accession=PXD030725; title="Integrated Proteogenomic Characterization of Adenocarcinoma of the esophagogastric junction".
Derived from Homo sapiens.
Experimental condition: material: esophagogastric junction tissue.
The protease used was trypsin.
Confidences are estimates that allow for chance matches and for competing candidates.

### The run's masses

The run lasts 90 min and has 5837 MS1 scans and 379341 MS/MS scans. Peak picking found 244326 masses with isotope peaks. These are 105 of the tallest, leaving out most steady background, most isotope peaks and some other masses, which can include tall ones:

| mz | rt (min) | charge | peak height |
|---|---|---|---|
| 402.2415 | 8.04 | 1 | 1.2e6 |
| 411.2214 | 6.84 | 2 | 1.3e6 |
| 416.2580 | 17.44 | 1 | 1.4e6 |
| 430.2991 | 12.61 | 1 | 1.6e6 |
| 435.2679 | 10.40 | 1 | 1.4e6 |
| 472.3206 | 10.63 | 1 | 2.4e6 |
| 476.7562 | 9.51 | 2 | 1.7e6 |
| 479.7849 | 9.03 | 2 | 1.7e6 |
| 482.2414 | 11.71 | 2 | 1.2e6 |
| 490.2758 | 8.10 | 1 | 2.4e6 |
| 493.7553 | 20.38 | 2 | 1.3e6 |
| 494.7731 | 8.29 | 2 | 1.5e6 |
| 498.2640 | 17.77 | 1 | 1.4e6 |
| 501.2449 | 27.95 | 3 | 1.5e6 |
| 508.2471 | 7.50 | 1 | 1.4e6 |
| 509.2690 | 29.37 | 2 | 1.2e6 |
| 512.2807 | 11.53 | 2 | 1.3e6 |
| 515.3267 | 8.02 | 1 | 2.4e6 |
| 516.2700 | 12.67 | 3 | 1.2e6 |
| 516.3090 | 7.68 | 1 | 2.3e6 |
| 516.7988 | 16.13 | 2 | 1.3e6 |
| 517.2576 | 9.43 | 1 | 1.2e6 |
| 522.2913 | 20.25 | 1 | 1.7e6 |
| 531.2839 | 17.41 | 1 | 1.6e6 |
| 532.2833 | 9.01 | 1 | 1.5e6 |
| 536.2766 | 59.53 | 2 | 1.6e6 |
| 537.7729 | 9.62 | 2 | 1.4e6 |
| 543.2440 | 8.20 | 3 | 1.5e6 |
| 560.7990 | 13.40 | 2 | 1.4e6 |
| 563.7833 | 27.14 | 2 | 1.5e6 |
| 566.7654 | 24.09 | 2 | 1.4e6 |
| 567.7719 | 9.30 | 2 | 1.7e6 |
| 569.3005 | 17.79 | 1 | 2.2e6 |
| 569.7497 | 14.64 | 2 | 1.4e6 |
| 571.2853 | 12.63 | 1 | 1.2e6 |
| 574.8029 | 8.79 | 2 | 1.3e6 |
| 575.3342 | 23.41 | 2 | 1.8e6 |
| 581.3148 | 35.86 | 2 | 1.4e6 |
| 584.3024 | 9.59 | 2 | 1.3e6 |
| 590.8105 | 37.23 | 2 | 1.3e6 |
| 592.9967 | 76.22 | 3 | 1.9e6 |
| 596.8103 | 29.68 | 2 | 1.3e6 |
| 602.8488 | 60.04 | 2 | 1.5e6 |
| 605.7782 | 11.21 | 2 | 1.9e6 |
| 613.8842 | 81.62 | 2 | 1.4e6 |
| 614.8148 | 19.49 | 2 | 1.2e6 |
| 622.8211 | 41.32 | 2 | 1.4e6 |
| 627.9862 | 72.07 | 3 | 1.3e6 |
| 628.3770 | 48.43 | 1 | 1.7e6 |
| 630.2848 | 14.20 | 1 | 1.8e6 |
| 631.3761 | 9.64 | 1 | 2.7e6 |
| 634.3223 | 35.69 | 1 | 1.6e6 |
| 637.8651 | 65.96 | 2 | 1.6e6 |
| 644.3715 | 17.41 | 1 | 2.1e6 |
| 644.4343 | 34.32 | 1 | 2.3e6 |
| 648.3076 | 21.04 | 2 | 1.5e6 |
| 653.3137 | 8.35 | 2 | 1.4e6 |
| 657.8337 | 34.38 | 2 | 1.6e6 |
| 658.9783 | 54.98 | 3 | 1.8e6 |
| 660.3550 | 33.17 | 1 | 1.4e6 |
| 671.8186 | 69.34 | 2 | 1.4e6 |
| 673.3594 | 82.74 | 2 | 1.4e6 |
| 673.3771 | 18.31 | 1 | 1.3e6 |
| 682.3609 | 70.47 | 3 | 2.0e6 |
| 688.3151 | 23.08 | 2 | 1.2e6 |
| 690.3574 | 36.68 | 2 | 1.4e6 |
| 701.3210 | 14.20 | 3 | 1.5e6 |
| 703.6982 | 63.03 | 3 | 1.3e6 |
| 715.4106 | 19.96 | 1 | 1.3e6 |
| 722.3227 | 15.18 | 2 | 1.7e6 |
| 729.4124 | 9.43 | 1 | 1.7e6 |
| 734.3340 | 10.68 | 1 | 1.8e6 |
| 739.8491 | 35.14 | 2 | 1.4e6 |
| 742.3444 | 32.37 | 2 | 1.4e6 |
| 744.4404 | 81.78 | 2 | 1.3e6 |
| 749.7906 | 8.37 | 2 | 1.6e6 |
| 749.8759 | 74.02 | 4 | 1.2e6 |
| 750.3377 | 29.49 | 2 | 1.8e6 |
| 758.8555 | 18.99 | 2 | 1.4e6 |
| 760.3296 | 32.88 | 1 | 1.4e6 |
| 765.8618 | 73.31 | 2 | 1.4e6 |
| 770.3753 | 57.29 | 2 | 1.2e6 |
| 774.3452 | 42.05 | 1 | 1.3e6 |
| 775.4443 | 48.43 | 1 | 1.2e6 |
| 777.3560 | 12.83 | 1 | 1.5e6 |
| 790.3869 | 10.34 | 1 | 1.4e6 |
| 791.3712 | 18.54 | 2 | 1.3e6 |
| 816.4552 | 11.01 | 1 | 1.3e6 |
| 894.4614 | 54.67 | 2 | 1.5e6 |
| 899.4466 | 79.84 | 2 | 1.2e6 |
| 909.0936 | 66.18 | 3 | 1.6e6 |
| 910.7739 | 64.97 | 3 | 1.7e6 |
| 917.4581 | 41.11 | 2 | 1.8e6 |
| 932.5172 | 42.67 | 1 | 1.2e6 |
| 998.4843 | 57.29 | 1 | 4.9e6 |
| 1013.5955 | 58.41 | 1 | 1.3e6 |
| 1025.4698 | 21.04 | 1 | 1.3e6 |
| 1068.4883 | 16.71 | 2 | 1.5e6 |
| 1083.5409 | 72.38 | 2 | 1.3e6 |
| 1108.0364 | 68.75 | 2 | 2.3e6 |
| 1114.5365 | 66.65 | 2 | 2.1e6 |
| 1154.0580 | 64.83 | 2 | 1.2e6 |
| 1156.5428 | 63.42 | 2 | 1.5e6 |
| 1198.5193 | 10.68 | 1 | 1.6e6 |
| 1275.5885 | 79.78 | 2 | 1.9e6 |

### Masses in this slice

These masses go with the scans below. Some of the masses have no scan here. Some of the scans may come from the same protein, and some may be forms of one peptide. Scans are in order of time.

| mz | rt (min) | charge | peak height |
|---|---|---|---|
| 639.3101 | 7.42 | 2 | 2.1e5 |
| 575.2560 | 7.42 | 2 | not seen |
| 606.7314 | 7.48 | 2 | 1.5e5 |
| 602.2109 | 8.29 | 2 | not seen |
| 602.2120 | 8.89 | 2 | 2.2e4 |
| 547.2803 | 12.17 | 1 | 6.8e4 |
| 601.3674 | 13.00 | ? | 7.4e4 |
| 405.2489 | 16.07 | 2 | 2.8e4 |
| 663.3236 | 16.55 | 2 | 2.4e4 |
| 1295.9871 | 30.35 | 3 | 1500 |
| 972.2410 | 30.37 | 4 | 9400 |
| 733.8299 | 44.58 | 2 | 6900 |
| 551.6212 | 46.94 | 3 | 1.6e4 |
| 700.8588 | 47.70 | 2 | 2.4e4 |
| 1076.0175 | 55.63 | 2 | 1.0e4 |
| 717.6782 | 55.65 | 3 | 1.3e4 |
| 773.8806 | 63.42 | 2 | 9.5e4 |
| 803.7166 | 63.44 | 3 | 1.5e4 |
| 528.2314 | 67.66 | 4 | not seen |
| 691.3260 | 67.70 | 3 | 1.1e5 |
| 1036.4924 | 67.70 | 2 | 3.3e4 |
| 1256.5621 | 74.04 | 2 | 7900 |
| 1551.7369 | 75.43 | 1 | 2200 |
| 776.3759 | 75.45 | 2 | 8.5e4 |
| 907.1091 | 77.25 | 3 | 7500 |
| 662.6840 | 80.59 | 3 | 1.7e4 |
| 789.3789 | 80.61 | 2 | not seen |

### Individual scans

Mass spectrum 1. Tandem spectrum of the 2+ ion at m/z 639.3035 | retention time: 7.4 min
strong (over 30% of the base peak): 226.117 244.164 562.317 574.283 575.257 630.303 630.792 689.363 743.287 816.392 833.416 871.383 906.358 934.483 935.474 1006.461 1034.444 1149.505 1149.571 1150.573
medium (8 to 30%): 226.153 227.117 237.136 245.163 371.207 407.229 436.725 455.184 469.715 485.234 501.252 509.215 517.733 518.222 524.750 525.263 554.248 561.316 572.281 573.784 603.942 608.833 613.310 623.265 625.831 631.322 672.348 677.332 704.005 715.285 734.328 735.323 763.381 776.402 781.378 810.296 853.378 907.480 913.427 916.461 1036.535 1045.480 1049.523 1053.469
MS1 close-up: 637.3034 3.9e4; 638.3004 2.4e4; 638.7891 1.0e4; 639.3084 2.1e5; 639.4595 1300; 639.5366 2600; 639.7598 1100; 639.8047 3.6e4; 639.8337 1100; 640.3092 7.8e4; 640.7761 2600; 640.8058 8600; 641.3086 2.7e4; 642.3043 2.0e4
Rank 1: KPYC(cam)NAHYPK (99%)
Assignments:
mz,ion
226.153,b2
244.164,y2
371.207,b3-H2O
407.229,y3
509.215,b8-NH3++
518.222,y8-NH3++
575.257,y9++
630.303,prec-H2O++
630.792,prec-NH3++
734.328,b6
743.287,PYC(cam)NAH internal
853.378,b7-H2O
871.383,b7
1034.444,b8
1149.505,y9

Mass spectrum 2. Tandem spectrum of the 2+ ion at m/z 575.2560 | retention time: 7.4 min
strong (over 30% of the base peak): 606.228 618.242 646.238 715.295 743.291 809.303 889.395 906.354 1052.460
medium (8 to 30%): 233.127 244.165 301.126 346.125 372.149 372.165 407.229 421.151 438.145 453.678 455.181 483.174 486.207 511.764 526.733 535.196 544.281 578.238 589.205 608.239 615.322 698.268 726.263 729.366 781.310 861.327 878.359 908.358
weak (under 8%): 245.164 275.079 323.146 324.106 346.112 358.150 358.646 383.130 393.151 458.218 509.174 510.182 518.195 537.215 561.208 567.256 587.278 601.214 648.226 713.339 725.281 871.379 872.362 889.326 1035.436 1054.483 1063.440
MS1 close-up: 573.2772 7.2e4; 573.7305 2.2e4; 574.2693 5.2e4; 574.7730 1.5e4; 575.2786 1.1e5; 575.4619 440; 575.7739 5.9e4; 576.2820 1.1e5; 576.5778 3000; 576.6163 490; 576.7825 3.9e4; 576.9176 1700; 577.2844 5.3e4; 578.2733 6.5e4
Relative to scan 1, the neutral mass is about 128.10 Da lighter. Shared peaks include that scan's y2 and y3. Moved by the same mass: that scan's b6 to 606.228 (b5 here), b7 to 743.291 (b6 here), b8 to 906.354 (b7 here).
Rank 1: PYC(cam)NAHYPK (99%)
Assignments:
mz,ion
233.127,a2
244.165,y2
275.079,C(cam)N internal
323.146,NAH internal
372.149,b6++
372.165,AHY internal
407.229,y3
421.151,b3
438.145,YC(cam)N internal
453.678,b7++
483.174,C(cam)NAH internal
486.207,NAHY internal
526.733,y8++
535.196,b4
544.281,y4
578.238,a5
589.205,b5-NH3
606.228,b5
615.322,y5
715.295,a6
725.281,b6-H2O
726.263,b6-NH3
729.366,y6
743.291,b6
872.362,y7-NH3
878.359,a7
889.326,b7-NH3
889.395,y7
906.354,b7
1035.436,y8-NH3
1052.460,y8

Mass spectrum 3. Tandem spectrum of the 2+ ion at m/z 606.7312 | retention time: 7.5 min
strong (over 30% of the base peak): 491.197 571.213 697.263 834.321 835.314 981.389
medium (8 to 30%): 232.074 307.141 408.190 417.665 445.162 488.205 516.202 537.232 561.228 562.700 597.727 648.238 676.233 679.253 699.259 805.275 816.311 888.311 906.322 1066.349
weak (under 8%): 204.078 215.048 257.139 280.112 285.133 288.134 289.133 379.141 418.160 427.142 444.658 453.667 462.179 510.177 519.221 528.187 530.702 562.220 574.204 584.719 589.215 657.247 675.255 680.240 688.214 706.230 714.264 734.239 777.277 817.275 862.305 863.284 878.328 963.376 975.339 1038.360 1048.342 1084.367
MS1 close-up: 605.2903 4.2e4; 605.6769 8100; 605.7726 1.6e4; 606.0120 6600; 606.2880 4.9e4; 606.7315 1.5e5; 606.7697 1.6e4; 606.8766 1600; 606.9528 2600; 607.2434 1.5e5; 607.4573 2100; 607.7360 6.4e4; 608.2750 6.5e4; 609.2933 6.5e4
Rank 1: AC(cam)FHC(cam)ETC(cam)K (99%)
Assignments:
mz,ion
204.078,a2
232.074,b2
257.139,FH-CO internal
285.133,FH internal
289.133,y2-H2O
307.141,y2
379.141,b3
408.190,y3
417.665,y6++
444.658,b7-H2O++
445.162,C(cam)FH internal
453.667,b7++
488.205,a4
491.197,y7++
516.202,b4
519.221,y4-H2O
528.187,HC(cam)ET internal
537.232,y4
562.700,y8-NH3++
571.213,y8++
574.204,FHC(cam)E internal
597.727,prec-H2O++
648.238,a5
676.233,b5
679.253,y5-H2O
680.240,y5-NH3
697.263,y5
777.277,a6
805.275,b6
816.311,y6-H2O
834.321,y6
878.328,a7
888.311,b7-H2O
906.322,b7
963.376,y7-H2O
981.389,y7
1038.360,a8
1048.342,b8-H2O
1066.349,b8

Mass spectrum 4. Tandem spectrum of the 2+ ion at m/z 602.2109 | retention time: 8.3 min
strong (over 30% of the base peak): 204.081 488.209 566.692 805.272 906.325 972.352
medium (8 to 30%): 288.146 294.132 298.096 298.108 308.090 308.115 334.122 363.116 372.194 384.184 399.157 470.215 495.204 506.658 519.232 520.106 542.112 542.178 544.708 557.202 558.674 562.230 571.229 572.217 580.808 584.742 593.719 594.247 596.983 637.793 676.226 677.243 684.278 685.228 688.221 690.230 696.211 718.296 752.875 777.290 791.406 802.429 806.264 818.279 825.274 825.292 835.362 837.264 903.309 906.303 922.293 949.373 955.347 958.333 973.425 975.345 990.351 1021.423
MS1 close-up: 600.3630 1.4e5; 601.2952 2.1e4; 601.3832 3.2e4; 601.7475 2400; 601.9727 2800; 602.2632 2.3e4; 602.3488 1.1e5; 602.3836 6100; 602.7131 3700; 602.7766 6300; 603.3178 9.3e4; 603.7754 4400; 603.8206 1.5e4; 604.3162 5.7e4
Rank 1: AC(cam)FHC(cam)ETC(triox)K (40%)
Assignments:
mz,ion
204.081,a2
298.108,y2
399.157,y3
566.692,y8++
676.226,b5
688.221,y5
805.272,b6
825.292,y6
906.325,b7
955.347,y7-NH3
972.352,y7

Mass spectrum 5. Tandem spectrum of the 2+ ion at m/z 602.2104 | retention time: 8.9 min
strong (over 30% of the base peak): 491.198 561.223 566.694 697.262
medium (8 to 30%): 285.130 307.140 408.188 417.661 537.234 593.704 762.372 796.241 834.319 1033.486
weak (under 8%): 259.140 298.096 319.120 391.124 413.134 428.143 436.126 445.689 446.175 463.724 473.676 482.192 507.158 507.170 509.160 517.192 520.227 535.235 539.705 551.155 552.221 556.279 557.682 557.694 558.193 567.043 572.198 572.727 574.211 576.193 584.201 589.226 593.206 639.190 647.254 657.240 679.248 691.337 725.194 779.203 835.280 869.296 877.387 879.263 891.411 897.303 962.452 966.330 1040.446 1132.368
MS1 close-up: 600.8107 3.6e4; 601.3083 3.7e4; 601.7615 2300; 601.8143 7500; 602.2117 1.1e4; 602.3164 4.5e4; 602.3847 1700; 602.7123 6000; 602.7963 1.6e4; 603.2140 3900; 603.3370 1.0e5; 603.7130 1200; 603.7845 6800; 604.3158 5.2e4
Against scan 3, this peptide measures about 9.04 Da lighter. Shared peaks include that scan's y2, y3, y4, y5, y6, y6++ and y7++. Moved by the same mass, divided by the ion's charge: that scan's b4 to 507.170, b6 to 796.241, y8++ to 566.694.
Rank 1: AC(triox)FHC(cam)ETC(cam)K (90%)
Assignments:
mz,ion
298.096,HC(cam) internal
307.140,y2
391.124,C(cam)ET internal
408.188,y3
417.661,y6++
436.126,C(triox)FH internal
482.192,y7-H2O++
491.198,y7++
507.170,b4
537.234,y4
551.155,C(cam)ETC(cam) internal
557.694,y8-H2O++
558.193,y8-NH3++
566.694,y8++
593.206,prec-H2O++
593.704,prec-NH3++
679.248,y5-H2O
697.262,y5
796.241,b6
834.319,y6
879.263,b7-H2O
897.303,b7
1132.368,y8

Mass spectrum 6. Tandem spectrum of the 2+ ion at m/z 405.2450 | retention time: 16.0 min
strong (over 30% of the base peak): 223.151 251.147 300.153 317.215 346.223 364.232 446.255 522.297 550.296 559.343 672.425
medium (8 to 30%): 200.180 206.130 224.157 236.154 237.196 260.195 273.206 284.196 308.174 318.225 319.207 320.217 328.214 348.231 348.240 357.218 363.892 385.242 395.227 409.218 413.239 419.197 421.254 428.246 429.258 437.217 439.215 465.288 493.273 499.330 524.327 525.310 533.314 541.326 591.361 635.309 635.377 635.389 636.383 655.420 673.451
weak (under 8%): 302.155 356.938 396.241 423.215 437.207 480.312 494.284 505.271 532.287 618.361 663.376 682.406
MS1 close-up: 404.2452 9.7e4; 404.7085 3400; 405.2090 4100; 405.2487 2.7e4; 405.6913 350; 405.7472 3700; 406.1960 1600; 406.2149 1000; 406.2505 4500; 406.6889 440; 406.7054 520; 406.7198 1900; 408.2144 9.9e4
Rank 1: HIIEGLK (99%)
Assignments:
mz,ion
223.151,a2
251.147,b2
260.195,y2
300.153,IEG internal
317.215,y3
346.223,b3-H2O
364.232,b3
396.241,prec-H2O++
413.239,IIEG internal
428.246,y4-H2O
446.255,y4
493.273,b4
522.297,a5
532.287,b5-H2O
541.326,y5-H2O
550.296,b5
559.343,y5
663.376,b6
672.425,y6

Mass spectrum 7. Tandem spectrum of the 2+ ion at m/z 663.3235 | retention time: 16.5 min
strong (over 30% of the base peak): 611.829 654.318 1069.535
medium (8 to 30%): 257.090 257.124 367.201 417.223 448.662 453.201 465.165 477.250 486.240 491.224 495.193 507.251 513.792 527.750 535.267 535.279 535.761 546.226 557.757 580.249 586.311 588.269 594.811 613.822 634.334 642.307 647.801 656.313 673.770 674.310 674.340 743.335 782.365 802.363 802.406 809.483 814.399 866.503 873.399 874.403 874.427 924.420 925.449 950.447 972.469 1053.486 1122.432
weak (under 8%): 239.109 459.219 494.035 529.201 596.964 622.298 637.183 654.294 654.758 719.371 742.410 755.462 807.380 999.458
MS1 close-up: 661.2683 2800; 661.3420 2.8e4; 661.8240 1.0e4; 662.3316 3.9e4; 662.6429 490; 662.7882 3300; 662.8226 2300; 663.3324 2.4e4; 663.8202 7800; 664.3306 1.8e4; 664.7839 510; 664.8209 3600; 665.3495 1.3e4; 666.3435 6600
Rank 1: QQPVAQSYGGYK (99%)
Assignments:
mz,ion
239.109,b2-H2O
257.124,b2
367.201,y3
507.251,b5-NH3
535.267,y10++
634.334,b6-H2O
654.318,prec-H2O++
656.313,y6-H2O
674.310,y6
802.363,y7
873.399,y8
972.469,y9
999.458,b10-NH3
1069.535,y10

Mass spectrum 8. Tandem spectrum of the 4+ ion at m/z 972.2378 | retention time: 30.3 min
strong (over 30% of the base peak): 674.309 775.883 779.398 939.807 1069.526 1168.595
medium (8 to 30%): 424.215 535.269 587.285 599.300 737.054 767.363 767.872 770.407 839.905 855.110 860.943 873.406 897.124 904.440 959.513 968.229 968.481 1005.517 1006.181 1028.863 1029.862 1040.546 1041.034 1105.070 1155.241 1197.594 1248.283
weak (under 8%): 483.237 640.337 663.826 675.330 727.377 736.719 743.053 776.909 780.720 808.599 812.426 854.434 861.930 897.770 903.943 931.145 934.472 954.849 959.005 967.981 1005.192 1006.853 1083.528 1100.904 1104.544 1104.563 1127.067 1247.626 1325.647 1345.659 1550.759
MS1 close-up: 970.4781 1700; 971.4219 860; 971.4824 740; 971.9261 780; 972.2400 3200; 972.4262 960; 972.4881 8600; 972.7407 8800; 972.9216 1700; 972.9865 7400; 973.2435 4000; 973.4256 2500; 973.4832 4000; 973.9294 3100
Against scan 7, this peptide measures about 2560.29 Da heavier. Shared peaks include that scan's y6, y8, y10 and y10++.
Rank 1: RPLEQQQPHHIPTSAPVYQQPQQQPVAQSYGGYK (90%)
Assignments:
mz,ion
424.215,y4
535.269,y10++
587.285,y5
599.300,y11++
674.309,y6
736.719,b19+++
737.054,b19+++ iso1
767.363,y14-NH3++
767.872,y14-NH3++ iso1
775.883,y14++
779.398,b20+++
839.905,y15++
854.434,b22+++
860.943,b15++
873.406,y8
897.124,b23+++
903.943,y16++
939.807,b24+++
959.005,b17++
959.513,b8-H2O
967.981,prec-NH3++++
968.229,prec-NH3++++ iso1
968.481,prec-NH3++++ iso2
1005.192,b26+++
1028.863,b27+++
1040.546,b18++
1069.526,y10
1083.528,y19++
1104.563,b19++
1105.070,b19++ iso1
1168.595,b20++
1197.594,y11
1325.647,y12
1550.759,y14

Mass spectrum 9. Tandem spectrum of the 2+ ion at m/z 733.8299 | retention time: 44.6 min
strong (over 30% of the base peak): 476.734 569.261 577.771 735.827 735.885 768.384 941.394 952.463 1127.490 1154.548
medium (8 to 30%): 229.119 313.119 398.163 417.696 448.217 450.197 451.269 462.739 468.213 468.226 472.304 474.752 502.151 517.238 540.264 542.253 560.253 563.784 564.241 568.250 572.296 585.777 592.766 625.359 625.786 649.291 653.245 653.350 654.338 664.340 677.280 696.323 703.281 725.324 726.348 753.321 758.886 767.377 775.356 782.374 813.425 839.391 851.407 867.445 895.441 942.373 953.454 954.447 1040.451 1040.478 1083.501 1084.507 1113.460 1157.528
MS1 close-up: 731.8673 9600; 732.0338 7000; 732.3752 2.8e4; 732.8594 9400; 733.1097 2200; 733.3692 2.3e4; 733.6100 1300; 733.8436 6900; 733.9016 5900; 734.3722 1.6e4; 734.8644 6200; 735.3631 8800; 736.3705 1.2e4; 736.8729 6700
Rank 1: AMTHVINQGMAMY (99%)
Assignments:
mz,ion
313.119,y2
448.217,b8++
468.226,b9-NH3++
476.734,b9++
540.264,b5
542.253,b10++
569.261,b11-NH3++
577.771,b11++
653.350,b6
725.324,prec-NH3++
767.377,b7
867.445,a8
895.441,b8
952.463,b9
1083.501,b10
1084.507,b10 iso1
1154.548,b11

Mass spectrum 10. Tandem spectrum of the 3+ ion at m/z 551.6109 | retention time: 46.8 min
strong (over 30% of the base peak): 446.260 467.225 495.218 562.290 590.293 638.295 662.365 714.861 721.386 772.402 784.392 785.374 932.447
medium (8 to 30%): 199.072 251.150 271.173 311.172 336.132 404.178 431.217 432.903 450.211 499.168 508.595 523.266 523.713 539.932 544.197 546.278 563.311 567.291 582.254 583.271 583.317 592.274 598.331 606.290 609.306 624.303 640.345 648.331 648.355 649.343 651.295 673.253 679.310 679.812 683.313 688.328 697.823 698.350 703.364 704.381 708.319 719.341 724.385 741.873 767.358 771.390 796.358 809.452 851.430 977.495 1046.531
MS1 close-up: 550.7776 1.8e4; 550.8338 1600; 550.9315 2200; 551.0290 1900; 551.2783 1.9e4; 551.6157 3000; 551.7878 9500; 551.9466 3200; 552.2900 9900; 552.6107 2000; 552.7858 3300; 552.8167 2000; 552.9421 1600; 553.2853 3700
Rank 1: EDLHILFSN(deam)HGEIK (98%)
Assignments:
mz,ion
446.260,y4
467.225,a4
495.218,b4
508.595,y13+++
523.266,y9++
583.317,y5
590.293,b5-H2O
648.331,y11++
698.350,y6
703.364,b6-H2O
721.386,b6
767.358,y7-H2O
785.374,y7
932.447,y8

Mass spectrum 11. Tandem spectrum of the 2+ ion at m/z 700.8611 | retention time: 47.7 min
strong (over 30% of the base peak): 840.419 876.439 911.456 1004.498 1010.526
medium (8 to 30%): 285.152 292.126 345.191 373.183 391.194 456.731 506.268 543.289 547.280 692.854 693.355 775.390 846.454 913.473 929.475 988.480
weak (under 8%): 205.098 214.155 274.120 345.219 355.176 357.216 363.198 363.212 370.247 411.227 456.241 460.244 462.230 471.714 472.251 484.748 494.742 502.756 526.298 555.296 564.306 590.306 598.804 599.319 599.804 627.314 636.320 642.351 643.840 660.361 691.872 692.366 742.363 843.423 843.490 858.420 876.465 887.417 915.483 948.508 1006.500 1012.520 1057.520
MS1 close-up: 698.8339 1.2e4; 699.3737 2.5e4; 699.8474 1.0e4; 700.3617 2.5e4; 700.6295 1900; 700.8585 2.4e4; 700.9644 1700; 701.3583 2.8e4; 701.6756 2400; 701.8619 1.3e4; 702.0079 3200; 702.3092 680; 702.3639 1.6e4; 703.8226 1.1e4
Rank 1: unknown

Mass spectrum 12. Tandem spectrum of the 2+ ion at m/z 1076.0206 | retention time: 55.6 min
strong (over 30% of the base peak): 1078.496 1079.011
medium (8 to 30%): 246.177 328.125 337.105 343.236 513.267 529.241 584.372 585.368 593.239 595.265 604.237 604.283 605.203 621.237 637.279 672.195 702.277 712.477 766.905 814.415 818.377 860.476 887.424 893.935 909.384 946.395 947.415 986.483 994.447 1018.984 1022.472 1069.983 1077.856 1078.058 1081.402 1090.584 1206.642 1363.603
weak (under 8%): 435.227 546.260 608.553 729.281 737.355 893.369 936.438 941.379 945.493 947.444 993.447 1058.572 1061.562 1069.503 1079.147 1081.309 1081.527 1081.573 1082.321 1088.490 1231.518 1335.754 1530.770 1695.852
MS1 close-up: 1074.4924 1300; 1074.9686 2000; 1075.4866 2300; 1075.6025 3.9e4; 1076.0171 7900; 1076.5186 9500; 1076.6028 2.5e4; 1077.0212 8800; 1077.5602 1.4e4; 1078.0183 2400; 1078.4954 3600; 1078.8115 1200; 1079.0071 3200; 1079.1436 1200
Rank 1: NPMDYPVEDAFC(cam)KPQLVK (90%)
Assignments:
mz,ion
246.177,y2
584.372,y5
593.239,a5
621.237,b5
712.477,y6
946.395,b8
994.447,b17-NH3++
1018.984,y17++
1090.584,y9
1530.770,y13

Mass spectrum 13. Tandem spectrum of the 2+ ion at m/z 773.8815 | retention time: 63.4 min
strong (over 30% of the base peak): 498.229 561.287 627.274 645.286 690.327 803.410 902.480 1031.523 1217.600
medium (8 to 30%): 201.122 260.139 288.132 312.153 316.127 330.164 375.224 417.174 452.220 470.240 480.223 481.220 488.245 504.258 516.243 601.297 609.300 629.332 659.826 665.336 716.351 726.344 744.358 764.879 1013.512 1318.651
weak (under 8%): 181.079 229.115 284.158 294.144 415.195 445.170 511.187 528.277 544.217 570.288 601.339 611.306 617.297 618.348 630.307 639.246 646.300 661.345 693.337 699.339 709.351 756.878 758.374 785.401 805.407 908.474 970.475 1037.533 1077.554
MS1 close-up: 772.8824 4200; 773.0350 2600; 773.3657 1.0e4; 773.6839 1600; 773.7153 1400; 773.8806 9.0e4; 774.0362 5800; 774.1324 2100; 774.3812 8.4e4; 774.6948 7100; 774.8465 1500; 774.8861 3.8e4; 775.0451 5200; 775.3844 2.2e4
Rank 1: EVTWEVLEGEVEK (99%)
Assignments:
mz,ion
201.122,a2
229.115,b2
260.139,TW-CO internal
288.132,TW internal
312.153,b3-H2O
316.127,WE internal
330.164,b3
375.224,y3
415.195,WEV internal
417.174,TWE internal
488.245,a4
498.229,b4-H2O
504.258,y4
516.243,b4
528.277,WEVL internal
561.287,y5
609.300,y10++
627.274,b5-H2O
645.286,b5
659.826,y11++
690.327,y6
709.351,y12++
726.344,b6-H2O
744.358,b6
764.879,prec-H2O++
785.401,y7-H2O
803.410,y7
902.480,y8
1013.512,y9-H2O
1031.523,y9
1217.600,y10
1318.651,y11

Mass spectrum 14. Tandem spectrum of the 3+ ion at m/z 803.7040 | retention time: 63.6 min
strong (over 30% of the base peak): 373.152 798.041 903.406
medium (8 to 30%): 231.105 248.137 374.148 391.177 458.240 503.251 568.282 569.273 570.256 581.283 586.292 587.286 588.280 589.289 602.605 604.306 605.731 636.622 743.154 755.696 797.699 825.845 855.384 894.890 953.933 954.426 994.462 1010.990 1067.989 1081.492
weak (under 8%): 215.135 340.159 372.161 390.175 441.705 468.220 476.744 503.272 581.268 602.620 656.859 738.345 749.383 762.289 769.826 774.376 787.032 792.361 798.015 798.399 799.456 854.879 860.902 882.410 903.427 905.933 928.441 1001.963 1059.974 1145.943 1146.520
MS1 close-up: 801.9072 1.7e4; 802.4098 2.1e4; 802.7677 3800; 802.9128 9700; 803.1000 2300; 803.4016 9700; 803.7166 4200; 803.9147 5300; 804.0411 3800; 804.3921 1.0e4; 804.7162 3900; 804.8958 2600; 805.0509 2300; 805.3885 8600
Rank 1: QFNLTPPIC(cam)EQAEYHMFQR (90%)
Assignments:
mz,ion
248.137,a2
372.161,b3-H2O
373.152,b3-NH3
390.175,b3
503.251,b4
581.283,y4
586.292,b5-H2O
587.286,b5-NH3
604.306,b5
797.699,prec-H2O+++
798.041,prec-NH3+++
798.399,b7
854.879,y13++
855.384,y13++ iso1
894.890,y14-NH3++
903.406,y14++
953.933,y15++
954.426,y15++ iso1
1001.963,y16-NH3++
1081.492,y8

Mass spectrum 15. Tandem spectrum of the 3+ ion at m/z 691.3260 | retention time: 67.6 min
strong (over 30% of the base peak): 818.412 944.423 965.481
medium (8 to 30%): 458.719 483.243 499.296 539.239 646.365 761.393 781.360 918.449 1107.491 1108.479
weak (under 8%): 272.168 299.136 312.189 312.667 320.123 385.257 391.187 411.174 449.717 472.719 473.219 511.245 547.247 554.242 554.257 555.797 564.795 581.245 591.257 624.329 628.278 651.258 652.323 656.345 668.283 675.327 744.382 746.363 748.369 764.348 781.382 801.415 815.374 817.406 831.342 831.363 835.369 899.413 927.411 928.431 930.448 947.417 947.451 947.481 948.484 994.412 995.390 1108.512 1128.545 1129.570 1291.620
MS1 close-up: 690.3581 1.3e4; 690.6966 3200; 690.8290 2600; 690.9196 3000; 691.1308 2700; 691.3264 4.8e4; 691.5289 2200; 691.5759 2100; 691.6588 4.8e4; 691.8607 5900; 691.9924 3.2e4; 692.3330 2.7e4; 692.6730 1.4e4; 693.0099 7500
Rank 1: IC(cam)HQIEYYFGDFNLPR (99%)
Assignments:
mz,ion
272.168,y2
320.123,FGD internal
385.257,y3
391.187,b6++
411.174,b3
472.719,b7++
483.243,y8++
499.296,y4
511.245,a4
539.239,b4
554.257,b8++
624.329,a5
646.365,y5
652.323,b5
761.393,y6
764.348,b6-NH3
781.360,b6
818.412,y7
835.369,b13-H2O++
927.411,b7-NH3
944.423,b7
947.481,y8-H2O
965.481,y8
1107.491,b8
1128.545,y9
1291.620,y10

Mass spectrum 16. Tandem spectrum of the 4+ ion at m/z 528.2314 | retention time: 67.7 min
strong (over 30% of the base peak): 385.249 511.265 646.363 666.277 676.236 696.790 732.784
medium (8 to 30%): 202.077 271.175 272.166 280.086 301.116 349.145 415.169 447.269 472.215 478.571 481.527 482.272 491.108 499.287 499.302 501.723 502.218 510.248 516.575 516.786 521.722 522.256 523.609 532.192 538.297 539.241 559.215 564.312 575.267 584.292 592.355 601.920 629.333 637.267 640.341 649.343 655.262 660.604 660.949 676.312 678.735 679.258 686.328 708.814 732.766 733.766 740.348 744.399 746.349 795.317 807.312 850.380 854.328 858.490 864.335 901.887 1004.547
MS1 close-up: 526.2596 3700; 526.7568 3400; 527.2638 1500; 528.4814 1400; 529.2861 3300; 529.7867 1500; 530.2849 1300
Rank 1: IC(cam)HQIEYYFGDFNLPR and a calcium ion in place of two protons (+37.947 Da), position not fixed by the fragments (40%)
Assignments:
mz,ion
385.249,y3
482.272,y4-NH3
499.302,y4
539.241,b4
629.333,y5-NH3
646.363,y5
666.277,y15+++
732.784,b11++
850.380,y13++
854.328,b13-H2O++

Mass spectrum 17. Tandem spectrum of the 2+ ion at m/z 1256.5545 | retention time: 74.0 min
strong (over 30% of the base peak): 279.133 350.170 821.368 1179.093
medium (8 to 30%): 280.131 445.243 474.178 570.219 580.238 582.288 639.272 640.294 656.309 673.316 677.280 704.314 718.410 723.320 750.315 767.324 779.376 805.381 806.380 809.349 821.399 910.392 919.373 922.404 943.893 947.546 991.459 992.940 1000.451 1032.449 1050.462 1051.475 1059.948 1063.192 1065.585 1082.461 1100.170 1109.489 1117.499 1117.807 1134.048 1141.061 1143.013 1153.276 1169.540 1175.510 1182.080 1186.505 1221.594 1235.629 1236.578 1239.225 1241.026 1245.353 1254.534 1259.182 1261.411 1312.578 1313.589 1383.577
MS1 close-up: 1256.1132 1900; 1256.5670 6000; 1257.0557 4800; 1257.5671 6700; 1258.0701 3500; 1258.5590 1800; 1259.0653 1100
Rank 1: AYSQEEITQGFEETGDTLYAPY (90%)
Assignments:
mz,ion
279.133,y2
350.170,y3
445.243,LYAP internal
474.178,SQEE internal
821.368,b7
922.404,b8
1000.451,y9
1032.449,b9-H2O
1050.462,b9
1051.475,b9 iso1
1254.534,b11
1383.577,b12

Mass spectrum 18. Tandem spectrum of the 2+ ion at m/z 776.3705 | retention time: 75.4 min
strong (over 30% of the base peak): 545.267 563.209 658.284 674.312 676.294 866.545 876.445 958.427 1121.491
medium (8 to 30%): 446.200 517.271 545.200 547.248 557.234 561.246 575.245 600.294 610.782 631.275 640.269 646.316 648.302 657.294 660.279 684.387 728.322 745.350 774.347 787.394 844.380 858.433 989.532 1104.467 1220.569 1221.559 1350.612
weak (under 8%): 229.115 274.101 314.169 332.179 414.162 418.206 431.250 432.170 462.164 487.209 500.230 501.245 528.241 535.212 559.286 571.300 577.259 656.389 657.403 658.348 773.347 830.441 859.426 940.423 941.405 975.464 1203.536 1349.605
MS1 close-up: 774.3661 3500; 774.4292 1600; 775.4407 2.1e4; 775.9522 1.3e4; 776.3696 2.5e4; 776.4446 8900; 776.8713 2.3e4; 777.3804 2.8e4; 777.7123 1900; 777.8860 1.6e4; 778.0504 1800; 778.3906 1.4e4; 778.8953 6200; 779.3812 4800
Rank 1: TGDTGMLPANYVEAI (99%)
Assignments:
mz,ion
274.101,b3
314.169,y3-H2O
332.179,y3
414.162,b5-H2O
431.250,y4
432.170,b5
446.200,PANY internal
535.212,a6
545.200,b6-H2O
545.267,PANYV internal
563.209,b6
648.302,a7
658.284,b7-H2O
674.312,PANYVE internal
676.294,b7
745.350,a8
773.347,b8
844.380,b9
858.433,y8-H2O
859.426,y8-NH3
876.445,y8
940.423,b10-H2O
941.405,b10-NH3
958.427,b10
989.532,y9
1104.467,b11-NH3
1121.491,b11
1203.536,b12-NH3
1220.569,b12
1349.605,b13
1350.612,b13 iso1

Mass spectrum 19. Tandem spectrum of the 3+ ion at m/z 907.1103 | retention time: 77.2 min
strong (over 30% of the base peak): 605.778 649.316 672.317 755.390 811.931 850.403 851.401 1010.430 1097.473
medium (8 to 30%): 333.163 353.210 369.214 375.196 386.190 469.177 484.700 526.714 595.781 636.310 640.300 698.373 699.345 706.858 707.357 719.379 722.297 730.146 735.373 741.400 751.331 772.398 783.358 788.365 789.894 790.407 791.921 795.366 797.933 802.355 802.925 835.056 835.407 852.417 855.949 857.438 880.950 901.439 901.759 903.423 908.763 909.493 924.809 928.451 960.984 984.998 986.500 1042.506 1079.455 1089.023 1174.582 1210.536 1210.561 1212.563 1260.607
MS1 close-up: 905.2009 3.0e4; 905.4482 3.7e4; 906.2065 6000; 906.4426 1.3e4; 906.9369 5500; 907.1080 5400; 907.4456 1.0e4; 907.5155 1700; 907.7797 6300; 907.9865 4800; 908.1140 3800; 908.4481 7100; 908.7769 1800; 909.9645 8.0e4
Rank 1: ISN(deam)GGLEEGKPVDLVLSC(cam)VDNFEAR (80%)
Assignments:
mz,ion
375.196,y3
605.778,y10++
636.310,y5
640.300,b13-H2O++
649.316,b13++
672.317,b7
751.331,y6
755.390,b15++
783.358,b8-H2O
802.925,b16-H2O++
811.931,b16++
850.403,y7
901.439,prec-NH3+++
984.998,b19++
1010.430,y8
1042.506,b20++
1079.455,y9-H2O
1089.023,y19++
1097.473,y9
1210.561,y10

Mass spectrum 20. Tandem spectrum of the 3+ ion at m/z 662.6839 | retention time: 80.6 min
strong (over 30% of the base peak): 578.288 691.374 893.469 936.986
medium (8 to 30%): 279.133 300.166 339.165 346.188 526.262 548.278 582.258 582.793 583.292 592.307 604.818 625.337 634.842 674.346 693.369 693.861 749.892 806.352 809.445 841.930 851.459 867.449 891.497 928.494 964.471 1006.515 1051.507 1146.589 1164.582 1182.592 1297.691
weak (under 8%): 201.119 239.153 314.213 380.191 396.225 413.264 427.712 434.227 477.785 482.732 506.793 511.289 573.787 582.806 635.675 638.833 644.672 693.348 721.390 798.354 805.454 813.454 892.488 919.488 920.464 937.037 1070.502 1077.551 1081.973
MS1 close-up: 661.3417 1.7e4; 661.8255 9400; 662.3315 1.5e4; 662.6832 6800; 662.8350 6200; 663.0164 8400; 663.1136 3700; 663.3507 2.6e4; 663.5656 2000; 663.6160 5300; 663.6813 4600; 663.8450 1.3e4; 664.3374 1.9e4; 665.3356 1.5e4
Rank 1: LSSSIIHEIDSILGNKPY (99%)
Assignments:
mz,ion
201.119,b2
279.133,y2
300.166,GNK internal
346.188,y6++
380.191,IHE internal
434.227,b8++
548.278,b10++
578.288,y5
582.793,b11-H2O++
583.292,b11-H2O++ iso1
674.346,y6-NH3
691.374,y6
693.348,y12++
749.892,y13++
867.449,b8
891.497,y8
893.469,y16++
936.986,y17++
1006.515,y9
1077.551,b10-H2O
1164.582,b11-H2O
1182.592,b11

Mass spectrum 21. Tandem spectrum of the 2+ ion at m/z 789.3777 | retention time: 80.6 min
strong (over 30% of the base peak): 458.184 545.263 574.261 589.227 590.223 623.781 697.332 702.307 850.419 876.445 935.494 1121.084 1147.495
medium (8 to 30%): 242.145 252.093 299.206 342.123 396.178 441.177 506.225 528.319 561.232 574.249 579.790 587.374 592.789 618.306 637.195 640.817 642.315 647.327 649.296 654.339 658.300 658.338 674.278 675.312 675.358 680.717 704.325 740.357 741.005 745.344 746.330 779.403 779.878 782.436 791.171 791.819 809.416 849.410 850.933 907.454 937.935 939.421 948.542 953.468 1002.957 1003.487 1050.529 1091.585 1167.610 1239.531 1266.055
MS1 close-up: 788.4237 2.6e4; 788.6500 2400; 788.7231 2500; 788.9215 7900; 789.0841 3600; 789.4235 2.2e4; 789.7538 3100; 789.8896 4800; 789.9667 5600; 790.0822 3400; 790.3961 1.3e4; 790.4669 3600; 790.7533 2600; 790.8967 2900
Rank 1: (+26)-TGDTGMLPANYVEAI (40%)
Assignments:
mz,ion
458.184,b5
506.225,NYVE internal
561.232,a6
589.227,b6
702.307,b7
779.403,y7
876.445,y8
1147.495,b11

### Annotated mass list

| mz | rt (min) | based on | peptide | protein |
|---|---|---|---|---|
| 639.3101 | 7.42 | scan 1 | KPYC(cam)NAHYPK | LASP1 (or a close relative) |
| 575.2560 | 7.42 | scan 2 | PYC(cam)NAHYPK | LASP1 (or a close relative) |
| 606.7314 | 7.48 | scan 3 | AC(cam)FHC(cam)ETC(cam)K | LASP1 |
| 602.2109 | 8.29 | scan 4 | AC(cam)FHC(cam)ETC(triox)K (only a guess) | LASP1, if the peptide is right |
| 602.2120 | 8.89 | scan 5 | AC(triox)FHC(cam)ETC(cam)K | LASP1 |
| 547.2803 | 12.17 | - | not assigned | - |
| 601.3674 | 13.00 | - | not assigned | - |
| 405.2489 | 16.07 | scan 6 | HIIEGLK | KCNAB2 (or a close relative) |
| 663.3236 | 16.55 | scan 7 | QQPVAQSYGGYK | LASP1 |
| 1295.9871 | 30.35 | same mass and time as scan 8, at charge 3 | RPLEQQQPHHIPTSAPVYQQPQQQPVAQSYGGYK | LASP1 |
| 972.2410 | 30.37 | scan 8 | RPLEQQQPHHIPTSAPVYQQPQQQPVAQSYGGYK | LASP1 |
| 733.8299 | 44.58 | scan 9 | AMTHVINQGMAMY | KCNAB2 (or a close relative) |
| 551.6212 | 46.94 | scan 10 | EDLHILFSN(deam)HGEIK | SSB |
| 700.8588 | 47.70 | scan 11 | not assigned | - |
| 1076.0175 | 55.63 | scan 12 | NPMDYPVEDAFC(cam)KPQLVK | GPRC5A |
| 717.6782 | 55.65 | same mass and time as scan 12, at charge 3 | NPMDYPVEDAFC(cam)KPQLVK | GPRC5A |
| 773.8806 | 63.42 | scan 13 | EVTWEVLEGEVEK | SSB |
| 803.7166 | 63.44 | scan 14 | QFNLTPPIC(cam)EQAEYHMFQR | KCNAB2 |
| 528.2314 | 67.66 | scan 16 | IC(cam)HQIEYYFGDFNLPR + a calcium ion in place of two protons (+37.947 Da) (site open) (only a guess) | SSB, if the peptide is right |
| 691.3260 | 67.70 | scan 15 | IC(cam)HQIEYYFGDFNLPR | SSB |
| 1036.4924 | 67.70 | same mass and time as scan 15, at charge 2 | IC(cam)HQIEYYFGDFNLPR | SSB |
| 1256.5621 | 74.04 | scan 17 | AYSQEEITQGFEETGDTLYAPY | GPRC5A |
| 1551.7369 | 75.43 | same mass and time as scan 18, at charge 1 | TGDTGMLPANYVEAI | LASP1 |
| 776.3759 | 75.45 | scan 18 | TGDTGMLPANYVEAI | LASP1 |
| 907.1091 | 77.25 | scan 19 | ISN(deam)GGLEEGKPVDLVLSC(cam)VDNFEAR (uncertain) | UBA5, if the peptide is right |
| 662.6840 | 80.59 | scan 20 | LSSSIIHEIDSILGNKPY | KCNAB2 |
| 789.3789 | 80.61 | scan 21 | (+26)-TGDTGMLPANYVEAI (only a guess) | LASP1, if the peptide is right |

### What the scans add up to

- Scans 1, 2, 3, 5, 7, 8 and 18: 6 peptides of LIM and SH3 domain protein 1 (LASP1, Q14847). These scans cover residues 28-36, 50-59, 154-187 and 247-261 of its 261 residues. 2 of the peptides could also come from a close relative. Scans 4 and 21 may belong here too.
- Scans 6, 9, 14 and 20: 4 peptides of Voltage-gated potassium channel subunit beta-2 (KCNAB2, Q13303). These scans cover residues 135-141, 172-184, 204-222 and 343-360 of its 367 residues. 2 of the peptides could also come from a close relative.
- Scans 10, 13 and 15: 3 peptides of Lupus La protein (SSB, P05455). These scans cover residues 17-32, 247-260 and 300-312 of its 408 residues. Scan 16 may belong here too.
- Scans 12 and 17: 2 peptides of Retinoic acid-induced protein 3 (GPRC5A, Q8NFJ5). These scans cover residues 273-290 and 299-320 of its 357 residues.